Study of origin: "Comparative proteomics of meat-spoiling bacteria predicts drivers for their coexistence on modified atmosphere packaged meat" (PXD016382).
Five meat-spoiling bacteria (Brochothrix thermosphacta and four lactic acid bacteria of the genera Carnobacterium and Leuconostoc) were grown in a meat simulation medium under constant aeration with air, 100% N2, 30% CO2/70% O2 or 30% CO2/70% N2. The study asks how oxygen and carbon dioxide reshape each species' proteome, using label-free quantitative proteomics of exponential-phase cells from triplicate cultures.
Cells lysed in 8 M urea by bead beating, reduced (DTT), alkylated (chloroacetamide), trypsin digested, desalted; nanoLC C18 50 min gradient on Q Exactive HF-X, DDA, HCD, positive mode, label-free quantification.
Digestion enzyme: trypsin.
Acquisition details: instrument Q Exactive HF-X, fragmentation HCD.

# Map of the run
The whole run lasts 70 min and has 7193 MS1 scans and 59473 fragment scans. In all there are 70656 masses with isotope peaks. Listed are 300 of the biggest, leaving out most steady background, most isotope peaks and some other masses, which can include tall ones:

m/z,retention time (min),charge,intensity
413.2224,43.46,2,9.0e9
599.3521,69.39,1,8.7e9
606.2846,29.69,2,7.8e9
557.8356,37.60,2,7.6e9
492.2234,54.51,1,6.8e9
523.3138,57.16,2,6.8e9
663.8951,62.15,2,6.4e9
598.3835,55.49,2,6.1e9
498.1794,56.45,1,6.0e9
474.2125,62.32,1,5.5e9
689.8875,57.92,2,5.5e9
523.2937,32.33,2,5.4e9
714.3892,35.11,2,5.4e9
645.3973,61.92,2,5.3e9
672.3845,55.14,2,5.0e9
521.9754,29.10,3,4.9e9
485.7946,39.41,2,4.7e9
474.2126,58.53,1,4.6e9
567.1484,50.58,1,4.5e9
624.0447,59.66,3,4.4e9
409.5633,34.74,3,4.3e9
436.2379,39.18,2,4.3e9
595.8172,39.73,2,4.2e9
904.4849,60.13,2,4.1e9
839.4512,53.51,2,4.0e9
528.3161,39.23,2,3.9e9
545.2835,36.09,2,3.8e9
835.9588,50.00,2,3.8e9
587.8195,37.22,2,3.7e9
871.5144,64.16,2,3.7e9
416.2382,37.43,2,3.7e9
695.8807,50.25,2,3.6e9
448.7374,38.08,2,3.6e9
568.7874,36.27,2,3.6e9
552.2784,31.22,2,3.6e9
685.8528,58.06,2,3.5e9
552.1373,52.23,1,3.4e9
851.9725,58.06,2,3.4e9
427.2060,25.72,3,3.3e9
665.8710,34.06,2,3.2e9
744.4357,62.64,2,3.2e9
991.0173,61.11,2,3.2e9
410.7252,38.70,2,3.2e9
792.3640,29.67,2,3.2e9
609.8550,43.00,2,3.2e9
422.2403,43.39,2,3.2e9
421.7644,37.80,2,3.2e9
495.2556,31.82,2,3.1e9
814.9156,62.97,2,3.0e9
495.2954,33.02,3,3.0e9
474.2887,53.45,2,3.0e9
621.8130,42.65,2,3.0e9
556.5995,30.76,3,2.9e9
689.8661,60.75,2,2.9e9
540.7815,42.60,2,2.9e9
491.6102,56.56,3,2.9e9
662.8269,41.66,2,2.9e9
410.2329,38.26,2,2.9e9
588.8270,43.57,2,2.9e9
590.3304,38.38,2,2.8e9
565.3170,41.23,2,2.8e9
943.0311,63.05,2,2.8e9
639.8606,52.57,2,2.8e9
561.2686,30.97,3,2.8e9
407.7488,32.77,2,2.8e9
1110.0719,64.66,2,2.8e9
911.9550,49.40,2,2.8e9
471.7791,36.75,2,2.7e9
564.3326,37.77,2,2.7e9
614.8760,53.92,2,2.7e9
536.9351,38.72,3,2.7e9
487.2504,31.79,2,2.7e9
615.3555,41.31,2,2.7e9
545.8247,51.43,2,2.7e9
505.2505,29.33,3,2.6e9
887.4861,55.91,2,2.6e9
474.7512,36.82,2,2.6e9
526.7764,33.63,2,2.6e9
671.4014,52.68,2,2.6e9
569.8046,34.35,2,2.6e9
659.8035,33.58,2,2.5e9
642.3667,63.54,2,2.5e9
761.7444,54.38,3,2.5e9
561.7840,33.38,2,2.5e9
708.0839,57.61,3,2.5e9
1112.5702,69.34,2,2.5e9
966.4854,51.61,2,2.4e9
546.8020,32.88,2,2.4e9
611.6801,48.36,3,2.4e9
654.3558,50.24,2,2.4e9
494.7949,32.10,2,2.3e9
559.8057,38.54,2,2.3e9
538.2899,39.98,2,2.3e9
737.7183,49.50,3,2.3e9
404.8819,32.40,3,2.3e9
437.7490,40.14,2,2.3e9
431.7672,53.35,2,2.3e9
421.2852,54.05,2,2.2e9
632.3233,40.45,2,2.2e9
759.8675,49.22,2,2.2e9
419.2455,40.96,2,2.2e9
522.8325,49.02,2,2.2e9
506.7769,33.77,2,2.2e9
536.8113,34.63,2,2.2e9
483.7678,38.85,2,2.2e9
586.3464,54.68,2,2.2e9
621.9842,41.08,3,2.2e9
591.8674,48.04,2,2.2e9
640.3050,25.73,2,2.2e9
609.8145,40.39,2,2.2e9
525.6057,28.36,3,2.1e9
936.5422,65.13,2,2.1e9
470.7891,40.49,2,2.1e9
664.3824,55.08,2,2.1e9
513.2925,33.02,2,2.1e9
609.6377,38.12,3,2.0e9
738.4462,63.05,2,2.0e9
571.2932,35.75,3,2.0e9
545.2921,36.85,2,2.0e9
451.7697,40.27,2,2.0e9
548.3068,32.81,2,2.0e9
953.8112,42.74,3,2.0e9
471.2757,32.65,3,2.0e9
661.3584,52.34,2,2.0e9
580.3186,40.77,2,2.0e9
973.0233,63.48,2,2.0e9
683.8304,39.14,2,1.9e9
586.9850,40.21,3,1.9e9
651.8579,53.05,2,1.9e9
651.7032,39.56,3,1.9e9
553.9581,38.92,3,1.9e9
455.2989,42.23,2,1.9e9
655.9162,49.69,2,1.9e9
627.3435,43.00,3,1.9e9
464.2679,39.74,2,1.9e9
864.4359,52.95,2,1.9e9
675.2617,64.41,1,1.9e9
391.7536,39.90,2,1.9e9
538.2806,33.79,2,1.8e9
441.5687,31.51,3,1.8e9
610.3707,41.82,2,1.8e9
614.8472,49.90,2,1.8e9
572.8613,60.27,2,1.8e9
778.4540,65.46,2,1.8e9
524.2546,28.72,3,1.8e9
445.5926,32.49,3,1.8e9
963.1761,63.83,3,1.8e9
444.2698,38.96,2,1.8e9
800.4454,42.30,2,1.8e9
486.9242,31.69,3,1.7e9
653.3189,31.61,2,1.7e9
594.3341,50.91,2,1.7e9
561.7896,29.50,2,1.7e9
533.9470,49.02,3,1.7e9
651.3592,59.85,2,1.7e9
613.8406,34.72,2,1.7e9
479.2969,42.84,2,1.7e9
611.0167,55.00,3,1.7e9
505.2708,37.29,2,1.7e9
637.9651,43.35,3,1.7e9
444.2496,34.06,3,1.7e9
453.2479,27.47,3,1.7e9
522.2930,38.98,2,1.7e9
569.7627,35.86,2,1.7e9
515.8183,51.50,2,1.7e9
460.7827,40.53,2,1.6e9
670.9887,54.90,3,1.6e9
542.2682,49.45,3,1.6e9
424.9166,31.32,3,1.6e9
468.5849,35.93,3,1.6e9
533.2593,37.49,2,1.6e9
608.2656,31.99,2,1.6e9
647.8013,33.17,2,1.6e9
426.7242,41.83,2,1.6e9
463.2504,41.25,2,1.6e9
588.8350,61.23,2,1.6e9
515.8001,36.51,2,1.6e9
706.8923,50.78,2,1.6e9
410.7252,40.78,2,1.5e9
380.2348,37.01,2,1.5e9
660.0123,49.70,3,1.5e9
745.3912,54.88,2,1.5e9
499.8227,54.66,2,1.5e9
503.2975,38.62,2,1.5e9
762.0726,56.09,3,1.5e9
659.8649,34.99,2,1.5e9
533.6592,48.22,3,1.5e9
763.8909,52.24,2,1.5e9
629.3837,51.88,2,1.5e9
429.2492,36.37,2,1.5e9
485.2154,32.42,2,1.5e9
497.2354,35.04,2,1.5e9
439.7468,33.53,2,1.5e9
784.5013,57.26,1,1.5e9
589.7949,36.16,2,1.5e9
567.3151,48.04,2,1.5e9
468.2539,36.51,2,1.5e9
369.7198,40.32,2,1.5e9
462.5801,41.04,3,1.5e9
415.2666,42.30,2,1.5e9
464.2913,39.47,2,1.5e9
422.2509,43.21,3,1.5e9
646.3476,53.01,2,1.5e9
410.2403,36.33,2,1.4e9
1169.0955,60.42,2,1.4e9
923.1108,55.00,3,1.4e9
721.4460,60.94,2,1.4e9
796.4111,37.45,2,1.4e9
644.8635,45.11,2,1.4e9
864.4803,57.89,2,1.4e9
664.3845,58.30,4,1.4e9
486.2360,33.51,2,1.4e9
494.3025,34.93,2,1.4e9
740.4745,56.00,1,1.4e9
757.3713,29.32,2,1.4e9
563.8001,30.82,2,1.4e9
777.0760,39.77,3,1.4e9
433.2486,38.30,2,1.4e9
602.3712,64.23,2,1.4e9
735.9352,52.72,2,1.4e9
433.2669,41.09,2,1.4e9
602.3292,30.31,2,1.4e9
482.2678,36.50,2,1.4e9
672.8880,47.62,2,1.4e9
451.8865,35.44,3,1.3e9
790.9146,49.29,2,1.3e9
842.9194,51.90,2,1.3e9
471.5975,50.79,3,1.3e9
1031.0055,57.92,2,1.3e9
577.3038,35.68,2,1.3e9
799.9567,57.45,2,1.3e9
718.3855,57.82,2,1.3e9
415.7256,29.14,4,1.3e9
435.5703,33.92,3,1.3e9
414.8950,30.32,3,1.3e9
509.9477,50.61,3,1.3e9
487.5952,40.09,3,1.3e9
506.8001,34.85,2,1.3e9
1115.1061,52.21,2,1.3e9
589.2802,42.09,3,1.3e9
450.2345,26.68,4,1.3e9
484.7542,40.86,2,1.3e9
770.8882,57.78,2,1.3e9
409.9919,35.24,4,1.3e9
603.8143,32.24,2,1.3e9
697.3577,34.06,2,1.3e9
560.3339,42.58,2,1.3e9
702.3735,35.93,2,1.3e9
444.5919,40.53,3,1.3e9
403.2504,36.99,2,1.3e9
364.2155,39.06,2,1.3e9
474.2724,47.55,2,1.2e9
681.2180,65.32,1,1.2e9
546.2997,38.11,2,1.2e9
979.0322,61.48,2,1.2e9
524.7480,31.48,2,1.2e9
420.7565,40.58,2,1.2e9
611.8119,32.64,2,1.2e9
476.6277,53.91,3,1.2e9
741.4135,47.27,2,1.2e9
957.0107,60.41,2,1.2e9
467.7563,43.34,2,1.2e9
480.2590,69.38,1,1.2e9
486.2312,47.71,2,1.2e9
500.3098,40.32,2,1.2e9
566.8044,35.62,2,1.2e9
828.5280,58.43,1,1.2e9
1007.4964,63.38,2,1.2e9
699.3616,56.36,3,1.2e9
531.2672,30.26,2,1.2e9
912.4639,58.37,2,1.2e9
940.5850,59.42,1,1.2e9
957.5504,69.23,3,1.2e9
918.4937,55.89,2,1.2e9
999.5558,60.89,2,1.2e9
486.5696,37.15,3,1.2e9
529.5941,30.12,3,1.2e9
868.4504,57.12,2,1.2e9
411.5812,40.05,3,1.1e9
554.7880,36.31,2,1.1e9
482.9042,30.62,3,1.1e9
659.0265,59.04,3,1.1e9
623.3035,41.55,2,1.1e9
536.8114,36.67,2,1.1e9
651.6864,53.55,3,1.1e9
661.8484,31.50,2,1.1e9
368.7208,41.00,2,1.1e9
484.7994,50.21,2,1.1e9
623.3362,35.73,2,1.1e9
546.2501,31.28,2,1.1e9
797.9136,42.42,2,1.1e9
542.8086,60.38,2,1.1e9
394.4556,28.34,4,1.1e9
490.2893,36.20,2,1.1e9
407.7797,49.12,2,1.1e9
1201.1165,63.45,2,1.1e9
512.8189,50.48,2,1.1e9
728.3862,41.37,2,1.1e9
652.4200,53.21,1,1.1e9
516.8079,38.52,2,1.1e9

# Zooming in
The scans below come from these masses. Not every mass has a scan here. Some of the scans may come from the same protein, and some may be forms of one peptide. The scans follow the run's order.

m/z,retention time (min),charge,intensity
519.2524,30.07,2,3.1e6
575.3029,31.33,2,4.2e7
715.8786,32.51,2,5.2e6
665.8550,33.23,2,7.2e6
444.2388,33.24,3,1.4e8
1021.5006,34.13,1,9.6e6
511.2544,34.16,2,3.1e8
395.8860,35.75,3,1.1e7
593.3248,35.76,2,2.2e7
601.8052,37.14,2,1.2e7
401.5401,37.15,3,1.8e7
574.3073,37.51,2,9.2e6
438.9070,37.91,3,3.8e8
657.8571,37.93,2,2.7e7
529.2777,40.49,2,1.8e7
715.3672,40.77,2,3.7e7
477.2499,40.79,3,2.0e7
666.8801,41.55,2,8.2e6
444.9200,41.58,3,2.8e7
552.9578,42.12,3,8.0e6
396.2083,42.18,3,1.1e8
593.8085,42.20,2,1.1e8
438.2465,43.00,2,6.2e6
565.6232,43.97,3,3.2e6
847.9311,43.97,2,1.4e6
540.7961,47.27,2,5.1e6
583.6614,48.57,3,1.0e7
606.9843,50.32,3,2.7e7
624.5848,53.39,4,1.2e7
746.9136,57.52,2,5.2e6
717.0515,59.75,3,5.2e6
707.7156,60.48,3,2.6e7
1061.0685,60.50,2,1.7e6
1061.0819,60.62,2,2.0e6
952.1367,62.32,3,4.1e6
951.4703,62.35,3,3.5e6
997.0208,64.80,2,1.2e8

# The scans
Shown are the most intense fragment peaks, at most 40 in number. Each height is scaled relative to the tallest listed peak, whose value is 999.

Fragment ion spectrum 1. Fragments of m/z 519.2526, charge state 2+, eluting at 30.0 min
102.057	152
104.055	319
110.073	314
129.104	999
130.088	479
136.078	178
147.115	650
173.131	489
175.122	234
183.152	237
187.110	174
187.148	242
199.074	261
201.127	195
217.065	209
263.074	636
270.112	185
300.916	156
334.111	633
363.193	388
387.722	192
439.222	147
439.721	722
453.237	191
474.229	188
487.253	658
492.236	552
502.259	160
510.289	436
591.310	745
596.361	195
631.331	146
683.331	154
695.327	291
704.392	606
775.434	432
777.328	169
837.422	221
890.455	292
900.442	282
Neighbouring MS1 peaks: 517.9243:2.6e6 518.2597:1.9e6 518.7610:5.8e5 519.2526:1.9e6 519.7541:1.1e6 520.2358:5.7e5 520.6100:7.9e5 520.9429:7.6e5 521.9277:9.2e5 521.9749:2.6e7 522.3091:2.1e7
Peptide: M(ox)DALVESEK, secure
Fragment assignments:
mz,ion
102.057,imm(E)
104.055,imm(M)
129.104,y1-H2O+
130.088,y1-NH3+
147.115,y1+
199.074,b2-CH4SO+
263.074,b2+
270.112,b3-CH4SO+
334.111,b3+
363.193,y3+
474.229,y4-H2O+
487.253,parent-CH4SO++
492.236,y4+
591.310,y5+
704.392,y6+
775.434,y7+
890.455,y8+

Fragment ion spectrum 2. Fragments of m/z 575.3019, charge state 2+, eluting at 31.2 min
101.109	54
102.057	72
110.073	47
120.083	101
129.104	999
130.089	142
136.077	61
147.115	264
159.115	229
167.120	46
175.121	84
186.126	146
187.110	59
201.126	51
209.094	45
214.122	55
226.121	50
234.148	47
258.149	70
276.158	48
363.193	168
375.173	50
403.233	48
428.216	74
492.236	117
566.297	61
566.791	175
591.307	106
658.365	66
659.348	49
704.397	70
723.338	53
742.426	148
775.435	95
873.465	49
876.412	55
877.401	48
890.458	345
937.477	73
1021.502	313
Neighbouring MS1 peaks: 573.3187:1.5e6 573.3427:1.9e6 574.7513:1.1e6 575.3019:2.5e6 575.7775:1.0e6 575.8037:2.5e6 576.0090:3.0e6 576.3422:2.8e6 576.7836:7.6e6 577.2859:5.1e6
Against scan 1, this peptide measures about 112.10 Da heavier. Recurring here: scan 1's y1+, y3+, y4+, y5+, y6+, y7+ and y8+. Moved by the same mass: scan 1's b2+ to 375.173 (b3+ here).
Peptide: KMDALVESEK, secure
Fragment assignments:
mz,ion
101.109,a1+
102.057,imm(E)
129.104,y1-H2O+
130.089,y1-NH3+
147.115,y1+
258.149,y2-H2O+
276.158,y2+
363.193,y3+
375.173,b3+
492.236,y4+
566.297,parent-H2O++
566.791,parent-NH3++
591.307,y5+
658.365,b6+
704.397,y6+
775.435,y7+
890.458,y8+
1021.502,y9+

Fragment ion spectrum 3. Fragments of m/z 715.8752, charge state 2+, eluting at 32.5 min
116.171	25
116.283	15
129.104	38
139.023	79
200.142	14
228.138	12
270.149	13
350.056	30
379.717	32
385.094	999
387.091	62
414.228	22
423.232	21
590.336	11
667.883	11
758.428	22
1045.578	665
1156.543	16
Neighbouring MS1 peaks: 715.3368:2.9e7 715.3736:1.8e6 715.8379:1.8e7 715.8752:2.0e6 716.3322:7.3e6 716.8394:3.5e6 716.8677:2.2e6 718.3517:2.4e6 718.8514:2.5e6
Peptide: none found

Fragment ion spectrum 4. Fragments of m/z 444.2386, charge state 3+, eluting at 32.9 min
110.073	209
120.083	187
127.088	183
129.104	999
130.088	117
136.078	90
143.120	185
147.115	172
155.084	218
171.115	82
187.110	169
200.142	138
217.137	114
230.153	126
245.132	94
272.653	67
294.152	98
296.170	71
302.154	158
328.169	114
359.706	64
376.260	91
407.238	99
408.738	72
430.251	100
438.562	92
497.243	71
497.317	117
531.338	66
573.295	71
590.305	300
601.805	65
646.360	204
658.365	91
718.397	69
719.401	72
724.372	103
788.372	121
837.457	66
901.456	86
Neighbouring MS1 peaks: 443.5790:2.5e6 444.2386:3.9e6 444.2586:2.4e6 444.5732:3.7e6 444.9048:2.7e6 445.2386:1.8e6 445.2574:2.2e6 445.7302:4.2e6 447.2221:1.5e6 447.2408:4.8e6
Peptide: KGPFIDEHLM(ox)K, secure
Fragment assignments:
mz,ion
110.073,imm(H)
120.083,imm(F)
129.104,y1-H2O+
130.088,y1-NH3+
147.115,y1+
230.153,y2-CH4SO+
272.653,y4++
294.152,y2+
302.154,int GPF
328.169,y5-H2O++
407.238,y3+
430.251,b4+
438.562,parent-NH3+++
573.295,y9++
601.805,y10++
658.365,b6+
724.372,y6-CH4SO+
788.372,y6+
837.457,y7-CH4SO+
901.456,y7+

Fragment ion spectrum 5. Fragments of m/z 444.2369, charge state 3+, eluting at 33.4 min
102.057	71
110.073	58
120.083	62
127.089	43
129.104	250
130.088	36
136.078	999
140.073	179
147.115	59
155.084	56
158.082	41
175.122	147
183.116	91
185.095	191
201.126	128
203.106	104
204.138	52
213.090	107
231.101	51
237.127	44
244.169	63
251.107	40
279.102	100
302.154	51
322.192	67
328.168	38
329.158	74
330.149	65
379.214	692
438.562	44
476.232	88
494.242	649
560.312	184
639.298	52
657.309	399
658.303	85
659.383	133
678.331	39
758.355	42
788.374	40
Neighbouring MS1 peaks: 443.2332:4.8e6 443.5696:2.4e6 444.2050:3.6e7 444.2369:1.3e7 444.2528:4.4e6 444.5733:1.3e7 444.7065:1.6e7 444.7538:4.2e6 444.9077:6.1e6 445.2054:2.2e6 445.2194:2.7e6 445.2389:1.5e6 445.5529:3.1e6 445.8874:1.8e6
Peptide: unknown

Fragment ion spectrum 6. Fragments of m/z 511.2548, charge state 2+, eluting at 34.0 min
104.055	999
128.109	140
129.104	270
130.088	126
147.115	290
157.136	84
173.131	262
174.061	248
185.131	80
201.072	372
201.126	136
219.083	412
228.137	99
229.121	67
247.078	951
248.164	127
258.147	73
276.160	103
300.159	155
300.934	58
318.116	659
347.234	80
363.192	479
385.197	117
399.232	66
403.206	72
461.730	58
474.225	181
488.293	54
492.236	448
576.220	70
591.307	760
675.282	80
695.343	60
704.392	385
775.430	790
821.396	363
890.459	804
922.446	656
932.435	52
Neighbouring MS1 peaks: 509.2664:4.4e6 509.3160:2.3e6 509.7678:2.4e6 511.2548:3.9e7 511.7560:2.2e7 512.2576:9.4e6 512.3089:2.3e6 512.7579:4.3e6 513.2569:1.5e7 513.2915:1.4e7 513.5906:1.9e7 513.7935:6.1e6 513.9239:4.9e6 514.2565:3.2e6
Relative to scan 1, the neutral mass is about 16.00 Da lighter. Shared peaks include that scan's y1+, y3+, y4+, y5+, y6+, y7+ and y8+. Shifted by that mass: scan 1's b2+ to 247.078, b3+ to 318.116.
Peptide: MDALVESEK, secure
Fragment assignments:
mz,ion
104.055,imm(M)
129.104,y1-H2O+
130.088,y1-NH3+
147.115,y1+
157.136,int AL-CO
185.131,int AL
201.126,int VE-CO
219.083,a2+
229.121,int VE
247.078,b2+
258.147,y2-H2O+
276.160,y2+
300.159,int DAL
318.116,b3+
363.192,y3+
399.232,int DALV
474.225,y4-H2O+
492.236,y4+
591.307,y5+
704.392,y6+
775.430,y7+
890.459,y8+

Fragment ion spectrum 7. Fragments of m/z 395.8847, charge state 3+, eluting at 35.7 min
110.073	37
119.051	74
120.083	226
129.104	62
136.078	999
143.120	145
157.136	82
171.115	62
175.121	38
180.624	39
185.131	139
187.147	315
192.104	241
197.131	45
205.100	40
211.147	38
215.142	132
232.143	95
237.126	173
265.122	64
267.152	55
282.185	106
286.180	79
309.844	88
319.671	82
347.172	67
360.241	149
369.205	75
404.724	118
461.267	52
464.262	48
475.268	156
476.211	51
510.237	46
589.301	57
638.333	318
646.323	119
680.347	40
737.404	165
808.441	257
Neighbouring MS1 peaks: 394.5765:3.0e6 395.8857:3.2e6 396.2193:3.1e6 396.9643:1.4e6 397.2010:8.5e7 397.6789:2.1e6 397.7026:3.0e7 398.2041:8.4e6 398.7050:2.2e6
Peptide: YTIAVYDGRK, secure
Fragment assignments:
mz,ion
129.104,y1-H2O+
136.078,imm(Y)
143.120,int AV-CO
157.136,int IA-CO
171.115,int AV
180.624,y3++
185.131,int IA
187.147,int TI-CO
197.131,int TI-H2O
215.142,int TI
237.126,a2+
265.122,b2+
286.180,int TIA
319.671,y5++
360.241,y3+
369.205,y6++
404.724,y7++
461.267,y8++
475.268,y4+
638.333,y5+
737.404,y6+
808.441,y7+

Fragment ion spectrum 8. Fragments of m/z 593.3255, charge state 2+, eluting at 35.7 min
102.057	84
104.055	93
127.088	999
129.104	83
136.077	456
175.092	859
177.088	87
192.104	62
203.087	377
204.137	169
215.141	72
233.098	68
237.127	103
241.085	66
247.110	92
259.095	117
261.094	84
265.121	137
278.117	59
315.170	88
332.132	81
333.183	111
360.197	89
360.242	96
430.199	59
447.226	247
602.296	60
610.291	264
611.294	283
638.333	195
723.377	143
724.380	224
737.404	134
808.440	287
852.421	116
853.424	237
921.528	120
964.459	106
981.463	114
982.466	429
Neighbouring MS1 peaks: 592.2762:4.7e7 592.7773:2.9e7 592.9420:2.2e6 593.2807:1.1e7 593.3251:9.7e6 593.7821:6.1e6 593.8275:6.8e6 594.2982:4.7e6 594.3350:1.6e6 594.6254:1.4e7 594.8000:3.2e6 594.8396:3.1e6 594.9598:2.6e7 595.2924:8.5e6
The same neutral mass as scan 7, at another charge and at about the same time. The peaks in common include that scan's b2+, y3+, y5+, y6+ and y7+.
Peptide: YTIAVYDGRK, secure
Fragment assignments:
mz,ion
129.104,y1-H2O+
136.077,imm(Y)
237.127,a2+
247.110,b2-H2O+
265.121,b2+
360.197,b3-H2O+
360.242,y3+
638.333,y5+
737.404,y6+
808.440,y7+
921.528,y8+

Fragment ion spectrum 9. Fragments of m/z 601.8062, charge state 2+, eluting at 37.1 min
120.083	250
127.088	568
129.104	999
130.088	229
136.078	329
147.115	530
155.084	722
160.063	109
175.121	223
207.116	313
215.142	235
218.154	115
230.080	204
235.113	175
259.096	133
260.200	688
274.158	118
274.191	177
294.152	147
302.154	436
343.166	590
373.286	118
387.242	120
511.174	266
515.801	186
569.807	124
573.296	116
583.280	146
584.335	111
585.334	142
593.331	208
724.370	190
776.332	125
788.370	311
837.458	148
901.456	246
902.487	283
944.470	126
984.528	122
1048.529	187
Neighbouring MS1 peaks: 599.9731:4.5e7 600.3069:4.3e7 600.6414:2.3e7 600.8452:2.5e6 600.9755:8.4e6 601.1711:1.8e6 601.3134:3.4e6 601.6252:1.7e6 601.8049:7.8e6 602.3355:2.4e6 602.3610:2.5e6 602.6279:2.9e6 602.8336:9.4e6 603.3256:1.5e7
Against scan 4, this peptide measures about 128.10 Da lighter. The peaks in common include scan 4's y1+, y2+, y6+, y7+ and y9++. Moved by the same mass: that scan's b4+ to 302.154 (b3+ here).
Peptide: GPFIDEHLM(ox)K, secure
Fragment assignments:
mz,ion
120.083,imm(F)
127.088,a2+
129.104,y1-H2O+
130.088,y1-NH3+
147.115,y1+
155.084,b2+
274.158,a3+
294.152,y2+
302.154,b3+
569.807,parent-CH4SO++
573.296,y9++
724.370,y6-CH4SO+
788.370,y6+
837.458,y7-CH4SO+
901.456,y7+
984.528,y8-CH4SO+
1048.529,y8+

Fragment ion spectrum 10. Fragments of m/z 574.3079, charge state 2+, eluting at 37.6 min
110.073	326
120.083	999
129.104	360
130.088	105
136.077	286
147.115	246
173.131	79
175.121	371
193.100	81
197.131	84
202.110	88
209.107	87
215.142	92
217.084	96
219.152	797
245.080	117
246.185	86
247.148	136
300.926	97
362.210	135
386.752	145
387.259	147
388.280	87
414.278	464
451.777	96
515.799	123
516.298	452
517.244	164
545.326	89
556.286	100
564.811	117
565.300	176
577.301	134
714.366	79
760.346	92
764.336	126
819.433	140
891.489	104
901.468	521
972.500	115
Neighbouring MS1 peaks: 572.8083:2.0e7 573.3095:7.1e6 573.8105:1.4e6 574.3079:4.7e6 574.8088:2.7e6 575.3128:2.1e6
Peptide: FVGGNQMPAVK, probable
Fragment assignments:
mz,ion
120.083,imm(F)
129.104,y1-H2O+
130.088,y1-NH3+
147.115,y1+
219.152,a2+
246.185,y2+
247.148,b2+
414.278,y4+
545.326,y5+
565.300,parent-H2O++
901.468,y9+

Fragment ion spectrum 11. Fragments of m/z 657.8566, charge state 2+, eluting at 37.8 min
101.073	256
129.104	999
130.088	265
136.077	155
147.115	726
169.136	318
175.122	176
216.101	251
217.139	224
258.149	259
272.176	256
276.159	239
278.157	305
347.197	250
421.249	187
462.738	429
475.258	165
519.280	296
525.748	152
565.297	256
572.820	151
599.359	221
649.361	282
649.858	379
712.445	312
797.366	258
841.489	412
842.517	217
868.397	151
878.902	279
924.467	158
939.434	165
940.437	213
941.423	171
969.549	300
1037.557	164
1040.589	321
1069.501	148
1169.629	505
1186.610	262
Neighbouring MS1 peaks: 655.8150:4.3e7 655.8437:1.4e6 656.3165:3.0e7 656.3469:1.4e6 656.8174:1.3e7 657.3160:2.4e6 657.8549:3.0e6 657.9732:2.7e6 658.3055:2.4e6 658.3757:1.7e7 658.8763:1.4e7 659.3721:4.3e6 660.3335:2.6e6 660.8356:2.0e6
Compared with scan 4, the neutral mass is about 16.00 Da lighter. The peaks in common include scan 4's y1+. Shifted by that mass, divided by the ion's charge: that scan's y2+ to 278.157, y9++ to 565.297.
Peptide: KGPFIDEHLMK, secure
Fragment assignments:
mz,ion
129.104,y1-H2O+
130.088,y1-NH3+
147.115,y1+
272.176,b5++
278.157,y2+
462.738,b8++
519.280,b9++
565.297,y9++
924.467,b8+
1037.557,b9+
1186.610,y10+

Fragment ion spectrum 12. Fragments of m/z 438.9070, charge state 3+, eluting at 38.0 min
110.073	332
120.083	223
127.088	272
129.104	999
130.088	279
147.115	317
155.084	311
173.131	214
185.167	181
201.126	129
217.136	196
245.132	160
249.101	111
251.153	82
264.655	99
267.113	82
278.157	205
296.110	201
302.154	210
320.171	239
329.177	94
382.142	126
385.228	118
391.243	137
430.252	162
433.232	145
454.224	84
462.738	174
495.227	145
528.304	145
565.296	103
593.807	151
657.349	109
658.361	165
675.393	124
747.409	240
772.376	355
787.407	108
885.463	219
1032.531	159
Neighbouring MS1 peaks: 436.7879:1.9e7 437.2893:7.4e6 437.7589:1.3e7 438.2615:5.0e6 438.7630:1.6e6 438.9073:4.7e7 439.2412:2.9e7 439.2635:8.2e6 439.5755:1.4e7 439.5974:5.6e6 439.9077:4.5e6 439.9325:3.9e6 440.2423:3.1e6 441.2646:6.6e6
The same neutral mass as scan 11, at another charge and at about the same time. Shared peaks include that scan's b8++, y1+, y2+ and y9++.
Peptide: KGPFIDEHLMK, secure
Fragment assignments:
mz,ion
110.073,imm(H)
120.083,imm(F)
127.088,int GP-CO
129.104,y1-H2O+
130.088,y1-NH3+
147.115,y1+
155.084,int GP
217.136,int PF-CO
245.132,int PF
249.101,int EH-H2O
251.153,int HL
264.655,y4++
267.113,int EH
278.157,y2+
302.154,int GPF
320.171,y5-H2O++
329.177,y5++
382.142,int DEH
391.243,y3+
430.252,b4+
433.232,parent-NH3+++
454.224,b8-NH3++
462.738,b8++
495.227,int IDEH
528.304,y4+
565.296,y9++
593.807,y10++
657.349,y5+
658.361,b6+
772.376,y6+
787.407,b7+
885.463,y7+
1032.531,y8+

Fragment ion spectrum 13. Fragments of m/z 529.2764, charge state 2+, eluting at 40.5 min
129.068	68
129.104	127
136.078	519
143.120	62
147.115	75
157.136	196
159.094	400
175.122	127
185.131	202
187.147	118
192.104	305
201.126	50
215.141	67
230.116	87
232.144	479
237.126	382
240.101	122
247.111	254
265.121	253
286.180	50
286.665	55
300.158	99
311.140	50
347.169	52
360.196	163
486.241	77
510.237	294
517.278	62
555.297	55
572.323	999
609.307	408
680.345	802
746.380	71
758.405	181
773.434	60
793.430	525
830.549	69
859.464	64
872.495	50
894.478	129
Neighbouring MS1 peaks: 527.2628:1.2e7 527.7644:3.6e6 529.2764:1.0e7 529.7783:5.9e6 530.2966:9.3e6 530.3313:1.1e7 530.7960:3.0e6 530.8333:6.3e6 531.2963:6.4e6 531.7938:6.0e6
Compared with scan 7, this peptide measures about 128.09 Da lighter. Shared peaks include that scan's b2+. Moved by the same mass: that scan's y3+ to 232.144 (y2+ here), y4+ to 347.169 (y3+ here), y5+ to 510.237 (y4+ here), y6+ to 609.307 (y5+ here), y7+ to 680.345 (y6+ here).
Peptide: YTIAVYDGR, secure
Fragment assignments:
mz,ion
136.078,imm(Y)
157.136,int IA-CO
175.122,y1+
185.131,int IA
187.147,int TI-CO
215.141,int TI
232.144,y2+
237.126,a2+
247.111,b2-H2O+
265.121,b2+
286.180,int TIA
347.169,y3+
360.196,b3-H2O+
510.237,y4+
609.307,y5+
680.345,y6+
793.430,y7+
894.478,y8+

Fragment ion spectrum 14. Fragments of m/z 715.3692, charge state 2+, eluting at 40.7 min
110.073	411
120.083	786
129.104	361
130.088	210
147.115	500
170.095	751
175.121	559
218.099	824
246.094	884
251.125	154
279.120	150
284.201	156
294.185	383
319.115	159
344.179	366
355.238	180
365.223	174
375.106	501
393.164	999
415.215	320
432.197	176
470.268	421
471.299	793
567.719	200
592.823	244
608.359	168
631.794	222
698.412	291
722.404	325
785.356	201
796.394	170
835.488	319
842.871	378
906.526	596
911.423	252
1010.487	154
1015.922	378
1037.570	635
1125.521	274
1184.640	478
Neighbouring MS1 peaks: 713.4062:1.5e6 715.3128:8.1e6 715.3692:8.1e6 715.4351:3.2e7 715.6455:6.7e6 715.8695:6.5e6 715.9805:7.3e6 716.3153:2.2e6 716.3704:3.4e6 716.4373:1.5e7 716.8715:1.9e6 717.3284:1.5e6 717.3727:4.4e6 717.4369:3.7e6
Peptide: NMFMAINHPVQK, secure
Fragment assignments:
mz,ion
110.073,imm(H)
120.083,imm(F)
129.104,y1-H2O+
130.088,y1-NH3+
147.115,y1+
218.099,a2+
246.094,b2+
251.125,int MF-CO
279.120,int MF
393.164,b3+
471.299,y4+
592.823,y10++
608.359,y5+
722.404,y6+
835.488,y7+
906.526,y8+
1037.570,y9+
1184.640,y10+

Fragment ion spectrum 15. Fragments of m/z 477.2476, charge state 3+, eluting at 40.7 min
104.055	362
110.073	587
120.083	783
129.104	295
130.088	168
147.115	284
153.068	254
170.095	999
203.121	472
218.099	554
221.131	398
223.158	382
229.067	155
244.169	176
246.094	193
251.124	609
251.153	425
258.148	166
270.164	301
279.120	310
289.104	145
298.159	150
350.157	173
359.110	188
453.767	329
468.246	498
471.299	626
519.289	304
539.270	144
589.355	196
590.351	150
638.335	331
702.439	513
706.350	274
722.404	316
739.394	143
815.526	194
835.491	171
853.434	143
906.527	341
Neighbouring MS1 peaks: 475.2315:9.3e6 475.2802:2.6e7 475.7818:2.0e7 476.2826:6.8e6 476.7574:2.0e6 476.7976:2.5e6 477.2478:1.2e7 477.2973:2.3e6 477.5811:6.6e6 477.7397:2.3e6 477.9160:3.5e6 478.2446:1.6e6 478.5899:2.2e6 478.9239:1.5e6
Same neutral mass as scan 14, at another charge and at about the same time. The peaks in common include scan 14's b2+, y1+, y4+, y6+, y7+ and y8+.
Peptide: NMFMAINHPVQK, secure
Fragment assignments:
mz,ion
104.055,imm(M)
110.073,imm(H)
120.083,imm(F)
129.104,y1-H2O+
130.088,y1-NH3+
147.115,y1+
218.099,a2+
229.067,b2-NH3+
246.094,b2+
251.124,int MF-CO
258.148,y2-NH3+
279.120,int MF
350.157,int FMA
453.767,y8++
471.299,y4+
519.289,y9++
722.404,y6+
835.491,y7+
906.527,y8+

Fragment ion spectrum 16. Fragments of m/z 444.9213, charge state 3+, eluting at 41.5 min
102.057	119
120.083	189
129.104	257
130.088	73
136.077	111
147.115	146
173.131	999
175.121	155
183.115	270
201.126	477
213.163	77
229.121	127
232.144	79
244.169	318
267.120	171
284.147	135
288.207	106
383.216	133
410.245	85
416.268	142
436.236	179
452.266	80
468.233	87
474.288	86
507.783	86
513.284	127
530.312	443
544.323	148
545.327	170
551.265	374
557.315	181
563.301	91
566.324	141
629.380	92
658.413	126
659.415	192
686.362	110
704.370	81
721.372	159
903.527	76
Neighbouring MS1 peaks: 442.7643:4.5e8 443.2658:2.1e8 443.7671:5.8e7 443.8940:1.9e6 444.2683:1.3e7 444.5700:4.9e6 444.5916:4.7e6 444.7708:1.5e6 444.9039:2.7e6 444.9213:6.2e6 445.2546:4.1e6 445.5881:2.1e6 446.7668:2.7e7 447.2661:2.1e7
Peptide: ELKGFEVNQLR, secure
Fragment assignments:
mz,ion
102.057,a1+
120.083,imm(F)
175.121,y1+
288.207,y2+
410.245,b4-H2O+
416.268,y3+
513.284,y4-NH3+
530.312,y4+
557.315,b5-H2O+
629.380,y5+
686.362,b6-H2O+
704.370,b6+

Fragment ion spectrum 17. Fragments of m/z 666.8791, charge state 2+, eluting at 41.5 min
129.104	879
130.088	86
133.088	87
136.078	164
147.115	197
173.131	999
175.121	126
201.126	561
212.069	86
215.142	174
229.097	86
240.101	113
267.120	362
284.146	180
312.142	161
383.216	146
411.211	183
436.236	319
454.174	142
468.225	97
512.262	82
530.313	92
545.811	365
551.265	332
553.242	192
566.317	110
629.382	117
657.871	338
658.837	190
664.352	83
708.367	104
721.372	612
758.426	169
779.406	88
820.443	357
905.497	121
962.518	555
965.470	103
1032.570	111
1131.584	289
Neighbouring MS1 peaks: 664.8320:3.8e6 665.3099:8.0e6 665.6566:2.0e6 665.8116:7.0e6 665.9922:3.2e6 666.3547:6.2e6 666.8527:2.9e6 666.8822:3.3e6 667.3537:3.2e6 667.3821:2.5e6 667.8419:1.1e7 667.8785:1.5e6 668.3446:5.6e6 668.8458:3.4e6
Same neutral mass as scan 16, in a different charge state and at about the same time. Recurring here: that scan's y1+, y4+ and y5+.
Peptide: ELKGFEVNQLR, secure
Fragment assignments:
mz,ion
175.121,y1+
215.142,a2+
530.313,y4+
545.811,y9++
629.382,y5+
657.871,parent-H2O++
758.426,y6+
905.497,y7+
962.518,y8+

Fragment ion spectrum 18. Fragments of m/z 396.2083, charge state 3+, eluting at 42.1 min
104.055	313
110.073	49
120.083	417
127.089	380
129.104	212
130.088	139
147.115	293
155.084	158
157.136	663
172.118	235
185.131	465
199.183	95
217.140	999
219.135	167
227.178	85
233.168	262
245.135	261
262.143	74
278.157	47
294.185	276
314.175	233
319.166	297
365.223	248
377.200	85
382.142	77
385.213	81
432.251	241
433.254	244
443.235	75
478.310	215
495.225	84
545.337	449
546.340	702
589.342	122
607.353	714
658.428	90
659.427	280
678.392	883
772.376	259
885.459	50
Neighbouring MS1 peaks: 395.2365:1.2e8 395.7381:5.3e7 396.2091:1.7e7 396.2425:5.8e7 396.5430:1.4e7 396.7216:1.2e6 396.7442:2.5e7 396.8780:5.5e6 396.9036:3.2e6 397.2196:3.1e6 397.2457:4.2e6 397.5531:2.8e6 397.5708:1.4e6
Relative to scan 9, the neutral mass is about 15.99 Da lighter. The peaks in common include scan 9's b2+ and y1+. Shifted by that mass: that scan's y2+ to 278.157, y6+ to 772.376, y7+ to 885.459.
Peptide: GPFIDEHLMK, secure
Fragment assignments:
mz,ion
104.055,imm(M)
110.073,imm(H)
120.083,imm(F)
127.089,a2+
129.104,y1-H2O+
130.088,y1-NH3+
147.115,y1+
155.084,b2+
278.157,y2+
377.200,y9+++
443.235,y7++
772.376,y6+
885.459,y7+

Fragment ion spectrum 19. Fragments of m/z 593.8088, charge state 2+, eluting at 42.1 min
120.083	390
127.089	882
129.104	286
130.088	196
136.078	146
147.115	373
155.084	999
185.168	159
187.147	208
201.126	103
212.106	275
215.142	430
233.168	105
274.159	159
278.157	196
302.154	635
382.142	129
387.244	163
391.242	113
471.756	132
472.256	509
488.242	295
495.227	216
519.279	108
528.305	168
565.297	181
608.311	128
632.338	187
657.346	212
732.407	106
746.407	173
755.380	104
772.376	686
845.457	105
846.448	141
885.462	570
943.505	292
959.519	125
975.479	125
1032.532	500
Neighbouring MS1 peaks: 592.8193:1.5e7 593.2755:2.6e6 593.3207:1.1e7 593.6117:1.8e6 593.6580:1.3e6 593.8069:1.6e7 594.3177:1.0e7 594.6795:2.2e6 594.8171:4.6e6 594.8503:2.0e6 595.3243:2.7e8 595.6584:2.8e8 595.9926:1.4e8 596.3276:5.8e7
Same neutral mass as scan 18, at another charge and at about the same time. Recurring here: scan 18's b2+, y1+, y2+, y6+ and y7+.
Peptide: GPFIDEHLMK, secure
Fragment assignments:
mz,ion
120.083,imm(F)
127.089,a2+
129.104,y1-H2O+
130.088,y1-NH3+
147.115,y1+
155.084,b2+
274.159,a3+
278.157,y2+
302.154,b3+
382.142,int DEH
391.242,y3+
495.227,int IDEH
528.305,y4+
565.297,y9++
657.346,y5+
772.376,y6+
885.462,y7+
1032.532,y8+

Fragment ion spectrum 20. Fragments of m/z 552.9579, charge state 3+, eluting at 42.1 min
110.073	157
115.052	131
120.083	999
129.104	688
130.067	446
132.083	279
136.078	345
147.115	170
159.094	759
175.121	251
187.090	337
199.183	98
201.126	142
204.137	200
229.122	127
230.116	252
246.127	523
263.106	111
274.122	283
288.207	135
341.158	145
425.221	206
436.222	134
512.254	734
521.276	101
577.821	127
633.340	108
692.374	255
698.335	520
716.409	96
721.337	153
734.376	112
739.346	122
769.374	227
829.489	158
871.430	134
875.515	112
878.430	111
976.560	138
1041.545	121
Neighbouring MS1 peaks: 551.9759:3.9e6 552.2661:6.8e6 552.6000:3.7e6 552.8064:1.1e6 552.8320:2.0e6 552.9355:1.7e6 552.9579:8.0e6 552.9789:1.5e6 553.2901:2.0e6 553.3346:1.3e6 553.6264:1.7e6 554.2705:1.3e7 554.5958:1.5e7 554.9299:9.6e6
Peptide: SWTQIGIHDSSLQGK, secure
Fragment assignments:
mz,ion
110.073,imm(H)
129.104,y1-H2O+
147.115,y1+
159.094,imm(W)
204.137,y2+
246.127,a2+
274.122,b2+
436.222,y8++
521.276,y10++
577.821,y11++
633.340,y12-NH3++
692.374,y13++
734.376,y7+
1041.545,y10+

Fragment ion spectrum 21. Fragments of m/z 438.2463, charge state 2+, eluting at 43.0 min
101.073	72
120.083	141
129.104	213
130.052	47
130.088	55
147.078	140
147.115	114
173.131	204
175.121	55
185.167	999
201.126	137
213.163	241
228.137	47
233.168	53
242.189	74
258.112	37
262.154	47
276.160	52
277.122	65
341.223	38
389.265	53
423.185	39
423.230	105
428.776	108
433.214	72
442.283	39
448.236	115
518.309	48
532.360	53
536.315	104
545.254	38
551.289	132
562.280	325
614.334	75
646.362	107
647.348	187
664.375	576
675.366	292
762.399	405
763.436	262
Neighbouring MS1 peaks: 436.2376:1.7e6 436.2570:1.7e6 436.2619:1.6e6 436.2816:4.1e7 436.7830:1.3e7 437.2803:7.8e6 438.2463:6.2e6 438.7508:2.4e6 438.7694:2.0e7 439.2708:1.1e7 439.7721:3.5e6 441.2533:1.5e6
Peptide: LSINWSR, secure
Fragment assignments:
mz,ion
173.131,a2+
175.121,y1+
201.126,b2+
262.154,y2+
448.236,y3+
545.254,y4-NH3+
562.280,y4+
614.334,b5+
675.366,y5+
762.399,y6+

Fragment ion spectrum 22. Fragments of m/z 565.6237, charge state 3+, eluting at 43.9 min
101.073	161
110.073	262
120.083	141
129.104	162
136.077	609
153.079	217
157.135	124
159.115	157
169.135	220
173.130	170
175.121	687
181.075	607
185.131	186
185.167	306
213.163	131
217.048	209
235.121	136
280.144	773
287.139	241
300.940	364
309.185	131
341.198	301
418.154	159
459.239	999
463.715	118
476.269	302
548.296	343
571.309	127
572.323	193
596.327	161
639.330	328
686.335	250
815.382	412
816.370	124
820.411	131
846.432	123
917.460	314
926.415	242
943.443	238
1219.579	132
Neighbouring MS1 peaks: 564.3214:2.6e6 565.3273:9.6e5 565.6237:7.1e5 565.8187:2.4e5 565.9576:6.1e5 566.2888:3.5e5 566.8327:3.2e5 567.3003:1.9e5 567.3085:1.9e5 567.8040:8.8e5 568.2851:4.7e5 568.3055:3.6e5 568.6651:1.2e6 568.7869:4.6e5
Peptide: (carb)-HVPVYIQEDMVGHK, probable
Fragment assignments:
mz,ion
101.073,imm(Q)
110.073,imm(H)
129.104,y1-H2O+
136.077,imm(Y)
153.079,a1+
181.075,b1+
280.144,b2+
341.198,y3+
463.715,y8-NH3++
476.269,b4+
571.309,y5+
639.330,b5+
686.335,y6+
815.382,y7+
926.415,y8-NH3+
943.443,y8+
1219.579,y10+

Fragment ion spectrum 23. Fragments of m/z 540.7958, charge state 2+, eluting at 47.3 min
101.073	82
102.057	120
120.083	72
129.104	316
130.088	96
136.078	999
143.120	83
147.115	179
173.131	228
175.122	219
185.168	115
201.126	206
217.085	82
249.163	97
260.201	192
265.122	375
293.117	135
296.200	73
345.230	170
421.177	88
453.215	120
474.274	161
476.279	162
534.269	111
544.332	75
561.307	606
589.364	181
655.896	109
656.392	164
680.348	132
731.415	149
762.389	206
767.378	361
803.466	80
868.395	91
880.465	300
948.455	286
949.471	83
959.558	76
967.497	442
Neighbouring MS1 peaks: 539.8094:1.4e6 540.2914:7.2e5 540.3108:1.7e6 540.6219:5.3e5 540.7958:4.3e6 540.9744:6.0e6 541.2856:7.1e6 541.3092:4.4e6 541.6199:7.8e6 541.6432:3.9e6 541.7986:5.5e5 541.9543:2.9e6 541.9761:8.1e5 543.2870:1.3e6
Peptide: ISLSNLYDR, secure
Fragment assignments:
mz,ion
136.078,imm(Y)
173.131,a2+
175.122,y1+
201.126,b2+
296.200,b3-H2O+
453.215,y3+
680.348,y5+
767.378,y6+
880.465,y7+
967.497,y8+
Looks chimeric with: YEQIKQELLSEIK [z=3] - y1+ 147.115, y2+ 260.201, b2+ 293.117, b3+ 421.177, y4+ 476.279, y5+ 589.364, y8+ 959.558

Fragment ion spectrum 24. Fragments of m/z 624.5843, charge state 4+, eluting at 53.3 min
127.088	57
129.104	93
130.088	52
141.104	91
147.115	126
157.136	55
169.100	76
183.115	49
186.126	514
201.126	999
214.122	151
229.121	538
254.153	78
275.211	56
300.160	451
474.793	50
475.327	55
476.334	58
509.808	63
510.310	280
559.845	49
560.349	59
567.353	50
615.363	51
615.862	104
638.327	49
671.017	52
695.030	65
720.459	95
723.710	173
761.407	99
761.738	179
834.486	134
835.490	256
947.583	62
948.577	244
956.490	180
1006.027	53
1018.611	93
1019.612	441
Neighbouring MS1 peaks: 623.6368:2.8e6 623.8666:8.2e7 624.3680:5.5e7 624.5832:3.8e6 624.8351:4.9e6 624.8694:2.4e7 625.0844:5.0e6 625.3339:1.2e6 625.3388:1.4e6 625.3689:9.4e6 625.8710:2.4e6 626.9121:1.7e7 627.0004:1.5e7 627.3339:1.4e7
Peptide: NVISAVSDDKDRPVVTDFFGSVK, uncertain
Fragment assignments:
mz,ion
129.104,y1-H2O+
130.088,y1-NH3+
147.115,y1+
186.126,a2+
214.122,b2+
671.017,y18+++
723.710,y20+++
761.407,y21+++
761.738,y21+++ 13C
956.490,y17++
1006.027,y18++
Looks chimeric with: DIALDMLSLKK [z=2] - b2+ 229.121, y2+ 275.211, b3+ 300.160, y4+ 475.327, y7+ 834.486, y9+ 1018.611

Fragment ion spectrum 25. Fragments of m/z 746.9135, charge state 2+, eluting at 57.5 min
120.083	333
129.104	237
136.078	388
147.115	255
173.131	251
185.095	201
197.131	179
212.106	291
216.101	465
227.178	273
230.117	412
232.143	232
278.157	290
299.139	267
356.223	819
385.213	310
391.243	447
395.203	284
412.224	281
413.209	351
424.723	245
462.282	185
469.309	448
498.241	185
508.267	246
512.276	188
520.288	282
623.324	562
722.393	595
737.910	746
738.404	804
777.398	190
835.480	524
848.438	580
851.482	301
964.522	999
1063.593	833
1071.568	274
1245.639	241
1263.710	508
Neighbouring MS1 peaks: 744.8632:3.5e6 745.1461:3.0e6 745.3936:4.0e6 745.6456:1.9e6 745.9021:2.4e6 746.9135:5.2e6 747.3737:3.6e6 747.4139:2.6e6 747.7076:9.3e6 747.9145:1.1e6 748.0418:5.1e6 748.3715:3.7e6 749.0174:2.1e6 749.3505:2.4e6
Peptide: QTSIVEITIFEGR, secure
Fragment assignments:
mz,ion
120.083,imm(F)
212.106,b2-H2O+
230.117,b2+
232.143,y2+
299.139,b3-H2O+
412.224,b4-H2O+
413.209,b4-NH3+
512.276,b5-NH3+
722.393,y6+
737.910,parent-H2O++
738.404,parent-NH3++
835.480,y7+
964.522,y8+
1063.593,y9+
1263.710,y11+

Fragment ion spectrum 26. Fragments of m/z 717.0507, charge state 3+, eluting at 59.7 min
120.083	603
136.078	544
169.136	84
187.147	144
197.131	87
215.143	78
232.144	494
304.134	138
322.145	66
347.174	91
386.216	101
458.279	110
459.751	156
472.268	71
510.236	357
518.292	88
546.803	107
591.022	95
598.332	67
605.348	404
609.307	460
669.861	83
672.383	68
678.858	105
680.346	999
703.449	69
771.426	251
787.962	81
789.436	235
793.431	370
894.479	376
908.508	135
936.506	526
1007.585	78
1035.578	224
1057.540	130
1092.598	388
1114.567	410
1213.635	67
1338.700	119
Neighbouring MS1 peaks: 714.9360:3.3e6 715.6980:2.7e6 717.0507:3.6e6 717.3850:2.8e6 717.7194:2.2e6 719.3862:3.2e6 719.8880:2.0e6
Compared with scan 13, the neutral mass is about 1091.59 Da heavier. Shared peaks include scan 13's y2+, y3+, y4+, y5+, y6+, y7+ and y8+.
Peptide: RSTIFPSFVGYTIAVYDGR, secure
Fragment assignments:
mz,ion
120.083,imm(F)
136.078,imm(Y)
187.147,int TI-CO
197.131,int TI-H2O
215.143,int TI
232.144,y2+
304.134,int GYT-H2O
322.145,int GYT
347.174,y3+
386.216,b7-H2O++
458.279,b4+
459.751,b8-H2O++
510.236,y4+
518.292,b9++
546.803,b10++
605.348,b5+
609.307,y5+
678.858,b12++
680.346,y6+
771.426,b7-H2O+
789.436,b7+
793.431,y7+
894.479,y8+
908.508,a8+
936.506,b8+
1007.585,a9+
1035.578,b9+
1057.540,y9+
1092.598,b10+
1114.567,y10+
1213.635,y11+
1338.700,b12-H2O+

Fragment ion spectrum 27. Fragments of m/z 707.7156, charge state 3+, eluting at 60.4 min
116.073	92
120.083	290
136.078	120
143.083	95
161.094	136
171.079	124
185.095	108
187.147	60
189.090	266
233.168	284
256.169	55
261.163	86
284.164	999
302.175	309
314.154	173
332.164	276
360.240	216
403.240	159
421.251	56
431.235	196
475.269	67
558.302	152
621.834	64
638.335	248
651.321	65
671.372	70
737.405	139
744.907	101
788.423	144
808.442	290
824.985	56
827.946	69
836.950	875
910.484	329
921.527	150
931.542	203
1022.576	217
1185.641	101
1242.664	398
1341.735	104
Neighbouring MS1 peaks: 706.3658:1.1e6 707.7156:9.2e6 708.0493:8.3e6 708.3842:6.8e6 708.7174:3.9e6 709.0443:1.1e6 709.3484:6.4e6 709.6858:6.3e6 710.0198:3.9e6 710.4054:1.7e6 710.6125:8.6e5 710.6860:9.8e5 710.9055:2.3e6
Against scan 8, this peptide measures about 935.49 Da heavier. Shared peaks include scan 8's y3+, y5+, y6+, y7+ and y8+.
Peptide: STIFPSFVGYTIAVYDGRK, secure
Fragment assignments:
mz,ion
120.083,imm(F)
136.078,imm(Y)
161.094,a2+
171.079,b2-H2O+
185.095,int PS
189.090,b2+
233.168,int IF-CO
261.163,int IF
284.164,b3-H2O+
302.175,b3+
314.154,int FPS-H2O
332.164,int FPS
360.240,y3+
431.235,b4-H2O+
475.269,y4+
621.834,y11++
638.335,y5+
651.321,int PSFVGY
671.372,y12++
737.405,y6+
744.907,y13++
788.423,y14++
808.442,y7+
827.946,y15-H2O++
836.950,y15++
910.484,y16++
921.527,y8+
1022.576,y9+
1185.641,y10+
1242.664,y11+
1341.735,y12+

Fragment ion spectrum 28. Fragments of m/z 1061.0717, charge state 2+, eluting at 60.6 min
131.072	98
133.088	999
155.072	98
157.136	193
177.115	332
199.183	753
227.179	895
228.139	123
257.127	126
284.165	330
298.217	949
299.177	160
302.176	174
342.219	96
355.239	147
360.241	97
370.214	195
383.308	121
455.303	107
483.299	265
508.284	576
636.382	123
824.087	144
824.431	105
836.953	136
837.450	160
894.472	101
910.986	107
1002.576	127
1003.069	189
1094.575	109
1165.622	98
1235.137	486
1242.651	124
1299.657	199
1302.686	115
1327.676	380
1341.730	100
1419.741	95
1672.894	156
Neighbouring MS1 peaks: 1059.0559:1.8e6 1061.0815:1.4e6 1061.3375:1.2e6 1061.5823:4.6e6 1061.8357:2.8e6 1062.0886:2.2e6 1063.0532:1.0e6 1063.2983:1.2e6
Same neutral mass as scan 27, in a different charge state and at about the same time. The peaks in common include that scan's b3+, y3+, y12+ and y15++.
Peptide: STIFPSFVGYTIAVYDGRK, probable
Fragment assignments:
mz,ion
284.165,b3-H2O+
302.176,b3+
360.241,y3+
836.953,y15++
837.450,y15++ 13C
1341.730,y12+
1672.894,y15+

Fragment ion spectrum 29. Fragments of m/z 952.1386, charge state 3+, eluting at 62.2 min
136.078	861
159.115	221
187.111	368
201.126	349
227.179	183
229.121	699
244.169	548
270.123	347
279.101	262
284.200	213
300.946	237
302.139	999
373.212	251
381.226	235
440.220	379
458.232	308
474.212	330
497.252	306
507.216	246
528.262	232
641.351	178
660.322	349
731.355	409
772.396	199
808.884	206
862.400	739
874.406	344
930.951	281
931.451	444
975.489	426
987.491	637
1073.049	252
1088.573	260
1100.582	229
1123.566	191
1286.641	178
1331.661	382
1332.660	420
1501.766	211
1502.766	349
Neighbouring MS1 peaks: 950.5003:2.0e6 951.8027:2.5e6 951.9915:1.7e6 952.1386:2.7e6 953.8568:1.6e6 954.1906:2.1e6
Peptide: LDYDTTGLLLMTNDGELSQMLM(ox)HPK selected as M+2, secure
Fragment assignments:
mz,ion
136.078,imm(Y)
201.126,a2+
229.121,b2+
244.169,y2+
284.200,int GLL
373.212,int TTGL
381.226,y3+
458.232,int ELSQ
507.216,b4+
528.262,y4+
641.351,y5+
772.396,y6+
808.884,y14++
874.406,y15++
930.951,y16++
931.451,y16++ 13C
987.491,y8+
1100.582,y9+
1286.641,y11+

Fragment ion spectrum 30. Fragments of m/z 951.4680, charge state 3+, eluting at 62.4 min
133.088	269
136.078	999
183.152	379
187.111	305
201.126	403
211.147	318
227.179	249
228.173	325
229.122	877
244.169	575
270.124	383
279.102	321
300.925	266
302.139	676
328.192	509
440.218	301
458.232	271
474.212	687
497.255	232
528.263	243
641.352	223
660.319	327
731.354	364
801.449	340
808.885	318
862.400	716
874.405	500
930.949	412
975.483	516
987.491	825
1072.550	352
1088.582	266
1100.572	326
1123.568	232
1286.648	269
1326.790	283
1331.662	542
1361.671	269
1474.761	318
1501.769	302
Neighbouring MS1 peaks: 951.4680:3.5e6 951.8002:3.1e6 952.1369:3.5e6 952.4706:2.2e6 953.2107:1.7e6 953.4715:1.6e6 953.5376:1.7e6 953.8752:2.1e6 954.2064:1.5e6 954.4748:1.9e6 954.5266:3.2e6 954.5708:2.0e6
Peptide: LDYDTTGLLLMTNDGELSQMLM(ox)HPK, probable
Fragment assignments:
mz,ion
136.078,imm(Y)
201.126,a2+
229.122,b2+
244.169,y2+
528.263,y4+
641.352,y5+
808.885,y14++
874.405,y15++
930.949,y16++
987.491,y8+
1072.550,y19++
1100.572,y9+
1286.648,y11+
Looks chimeric with: SVDVGINELIMAYNLHN [z=2] - b2+ 187.111, y2+ 270.124, b3+ 302.139, b5+ 458.232, y4+ 497.255, y5+ 660.319, y6+ 731.354, y7+ 862.400, y8+ 975.483, y11+ 1331.662, y13+ 1501.769

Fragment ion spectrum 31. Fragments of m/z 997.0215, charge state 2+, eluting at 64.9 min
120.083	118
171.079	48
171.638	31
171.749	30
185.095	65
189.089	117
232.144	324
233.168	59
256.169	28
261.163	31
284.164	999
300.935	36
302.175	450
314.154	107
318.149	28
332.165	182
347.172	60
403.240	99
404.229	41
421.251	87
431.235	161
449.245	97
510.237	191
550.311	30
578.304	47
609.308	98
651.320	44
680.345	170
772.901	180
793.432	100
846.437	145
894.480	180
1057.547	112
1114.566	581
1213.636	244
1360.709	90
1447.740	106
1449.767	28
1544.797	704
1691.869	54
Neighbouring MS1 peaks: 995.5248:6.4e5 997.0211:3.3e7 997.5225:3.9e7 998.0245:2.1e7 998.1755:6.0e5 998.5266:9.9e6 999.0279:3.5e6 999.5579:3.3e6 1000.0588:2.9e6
Against scan 27, this peptide measures about 128.10 Da lighter. The peaks in common include scan 27's b2+ and b3+. Moved by the same mass: scan 27's y3+ to 232.144 (y2+ here), y4+ to 347.172 (y3+ here), y5+ to 510.237 (y4+ here), y6+ to 609.308 (y5+ here), y7+ to 680.345 (y6+ here).
Peptide: STIFPSFVGYTIAVYDGR, secure
Fragment assignments:
mz,ion
120.083,imm(F)
171.079,b2-H2O+
185.095,int PS
189.089,b2+
232.144,y2+
233.168,int IF-CO
261.163,int IF
284.164,b3-H2O+
302.175,b3+
314.154,int FPS-H2O
332.165,int FPS
347.172,y3+
421.251,a4+
431.235,b4-H2O+
449.245,b4+
510.237,y4+
609.308,y5+
651.320,int PSFVGY
680.345,y6+
772.901,y14++
793.432,y7+
846.437,y15++
894.480,y8+
1057.547,y9+
1114.566,y10+
1213.636,y11+
1360.709,y12+
1447.740,y13+
1544.797,y14+
1691.869,y15+

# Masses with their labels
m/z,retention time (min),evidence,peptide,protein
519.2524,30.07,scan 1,M(ox)DALVESEK,rpsS
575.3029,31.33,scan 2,KMDALVESEK,rpsS
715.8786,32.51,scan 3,unknown,-
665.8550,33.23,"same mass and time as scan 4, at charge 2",KGPFIDEHLM(ox)K,rpsS
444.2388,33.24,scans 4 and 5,KGPFIDEHLM(ox)K,rpsS
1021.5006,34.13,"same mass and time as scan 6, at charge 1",MDALVESEK,rpsS
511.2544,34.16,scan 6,MDALVESEK,rpsS
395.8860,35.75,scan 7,YTIAVYDGRK,rpsS
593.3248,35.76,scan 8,YTIAVYDGRK,rpsS
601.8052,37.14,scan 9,GPFIDEHLM(ox)K,rpsS
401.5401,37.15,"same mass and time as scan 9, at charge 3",GPFIDEHLM(ox)K,rpsS
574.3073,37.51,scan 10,FVGGNQMPAVK,6-phospho-beta-glucosidase (A0A7Z8CZ20)
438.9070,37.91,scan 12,KGPFIDEHLMK,rpsS
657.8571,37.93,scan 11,KGPFIDEHLMK,rpsS
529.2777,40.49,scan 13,YTIAVYDGR,rpsS
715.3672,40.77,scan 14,NMFMAINHPVQK,Pseudouridine synthase (A0AAW8R9C4)
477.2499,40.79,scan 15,NMFMAINHPVQK,Pseudouridine synthase (A0AAW8R9C4)
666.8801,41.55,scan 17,ELKGFEVNQLR,Pseudouridine synthase (A0AAW8R9C4)
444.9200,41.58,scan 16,ELKGFEVNQLR,Pseudouridine synthase (A0AAW8R9C4)
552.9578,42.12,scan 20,SWTQIGIHDSSLQGK,6-phospho-beta-glucosidase (A0A7Z8CZ20)
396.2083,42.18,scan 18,GPFIDEHLMK,rpsS
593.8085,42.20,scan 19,GPFIDEHLMK,rpsS
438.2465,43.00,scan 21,LSINWSR,6-phospho-beta-glucosidase (A0A7Z8CZ20)
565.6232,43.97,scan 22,(carb)-HVPVYIQEDMVGHK,rpsS
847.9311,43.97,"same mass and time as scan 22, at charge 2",(carb)-HVPVYIQEDMVGHK,rpsS
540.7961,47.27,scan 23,ISLSNLYDR,6-phospho-beta-glucosidase (A0A7Z8CZ20)
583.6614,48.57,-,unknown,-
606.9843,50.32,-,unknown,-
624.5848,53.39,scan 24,NVISAVSDDKDRPVVTDFFGSVK (uncertain),"Pseudouridine synthase (A0AAW8R9C4), if the peptide is right"
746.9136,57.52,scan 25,QTSIVEITIFEGR,Pseudouridine synthase (A0AAW8R9C4)
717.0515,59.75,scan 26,RSTIFPSFVGYTIAVYDGR,rpsS
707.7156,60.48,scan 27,STIFPSFVGYTIAVYDGRK,rpsS
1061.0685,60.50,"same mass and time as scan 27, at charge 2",STIFPSFVGYTIAVYDGRK,rpsS
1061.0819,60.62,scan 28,STIFPSFVGYTIAVYDGRK,rpsS
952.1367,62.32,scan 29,LDYDTTGLLLMTNDGELSQMLM(ox)HPK selected as M+2,Pseudouridine synthase (A0AAW8R9C4)
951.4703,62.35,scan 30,LDYDTTGLLLMTNDGELSQMLM(ox)HPK,Pseudouridine synthase (A0AAW8R9C4)
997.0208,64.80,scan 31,STIFPSFVGYTIAVYDGR,rpsS

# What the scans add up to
- Scans 1, 2, 4, 6, 7, 8, 9, 11, 12, 13, 18, 19, 22, 26, 27, 28 and 31: 10 peptides of Small ribosomal subunit protein uS19 (rpsS, A0A2R7ZUA7). These scans cover residues 7-27 and 37-70 of its 92 residues.
- Scans 10, 20, 21 and 23: 4 peptides of 6-phospho-beta-glucosidase (CKN69_08660, A0A7Z8CZ20). These scans cover residues 107-113, 202-216, 336-346 and 366-374 of its 488 residues.
- Scans 14, 15, 16, 17, 25, 29 and 30: 4 peptides of Pseudouridine synthase (MX635_04115, A0AAW8R9C4). These scans cover residues 101-125, 174-186, 192-203 and 224-234 of its 245 residues. Scan 24 may belong here too.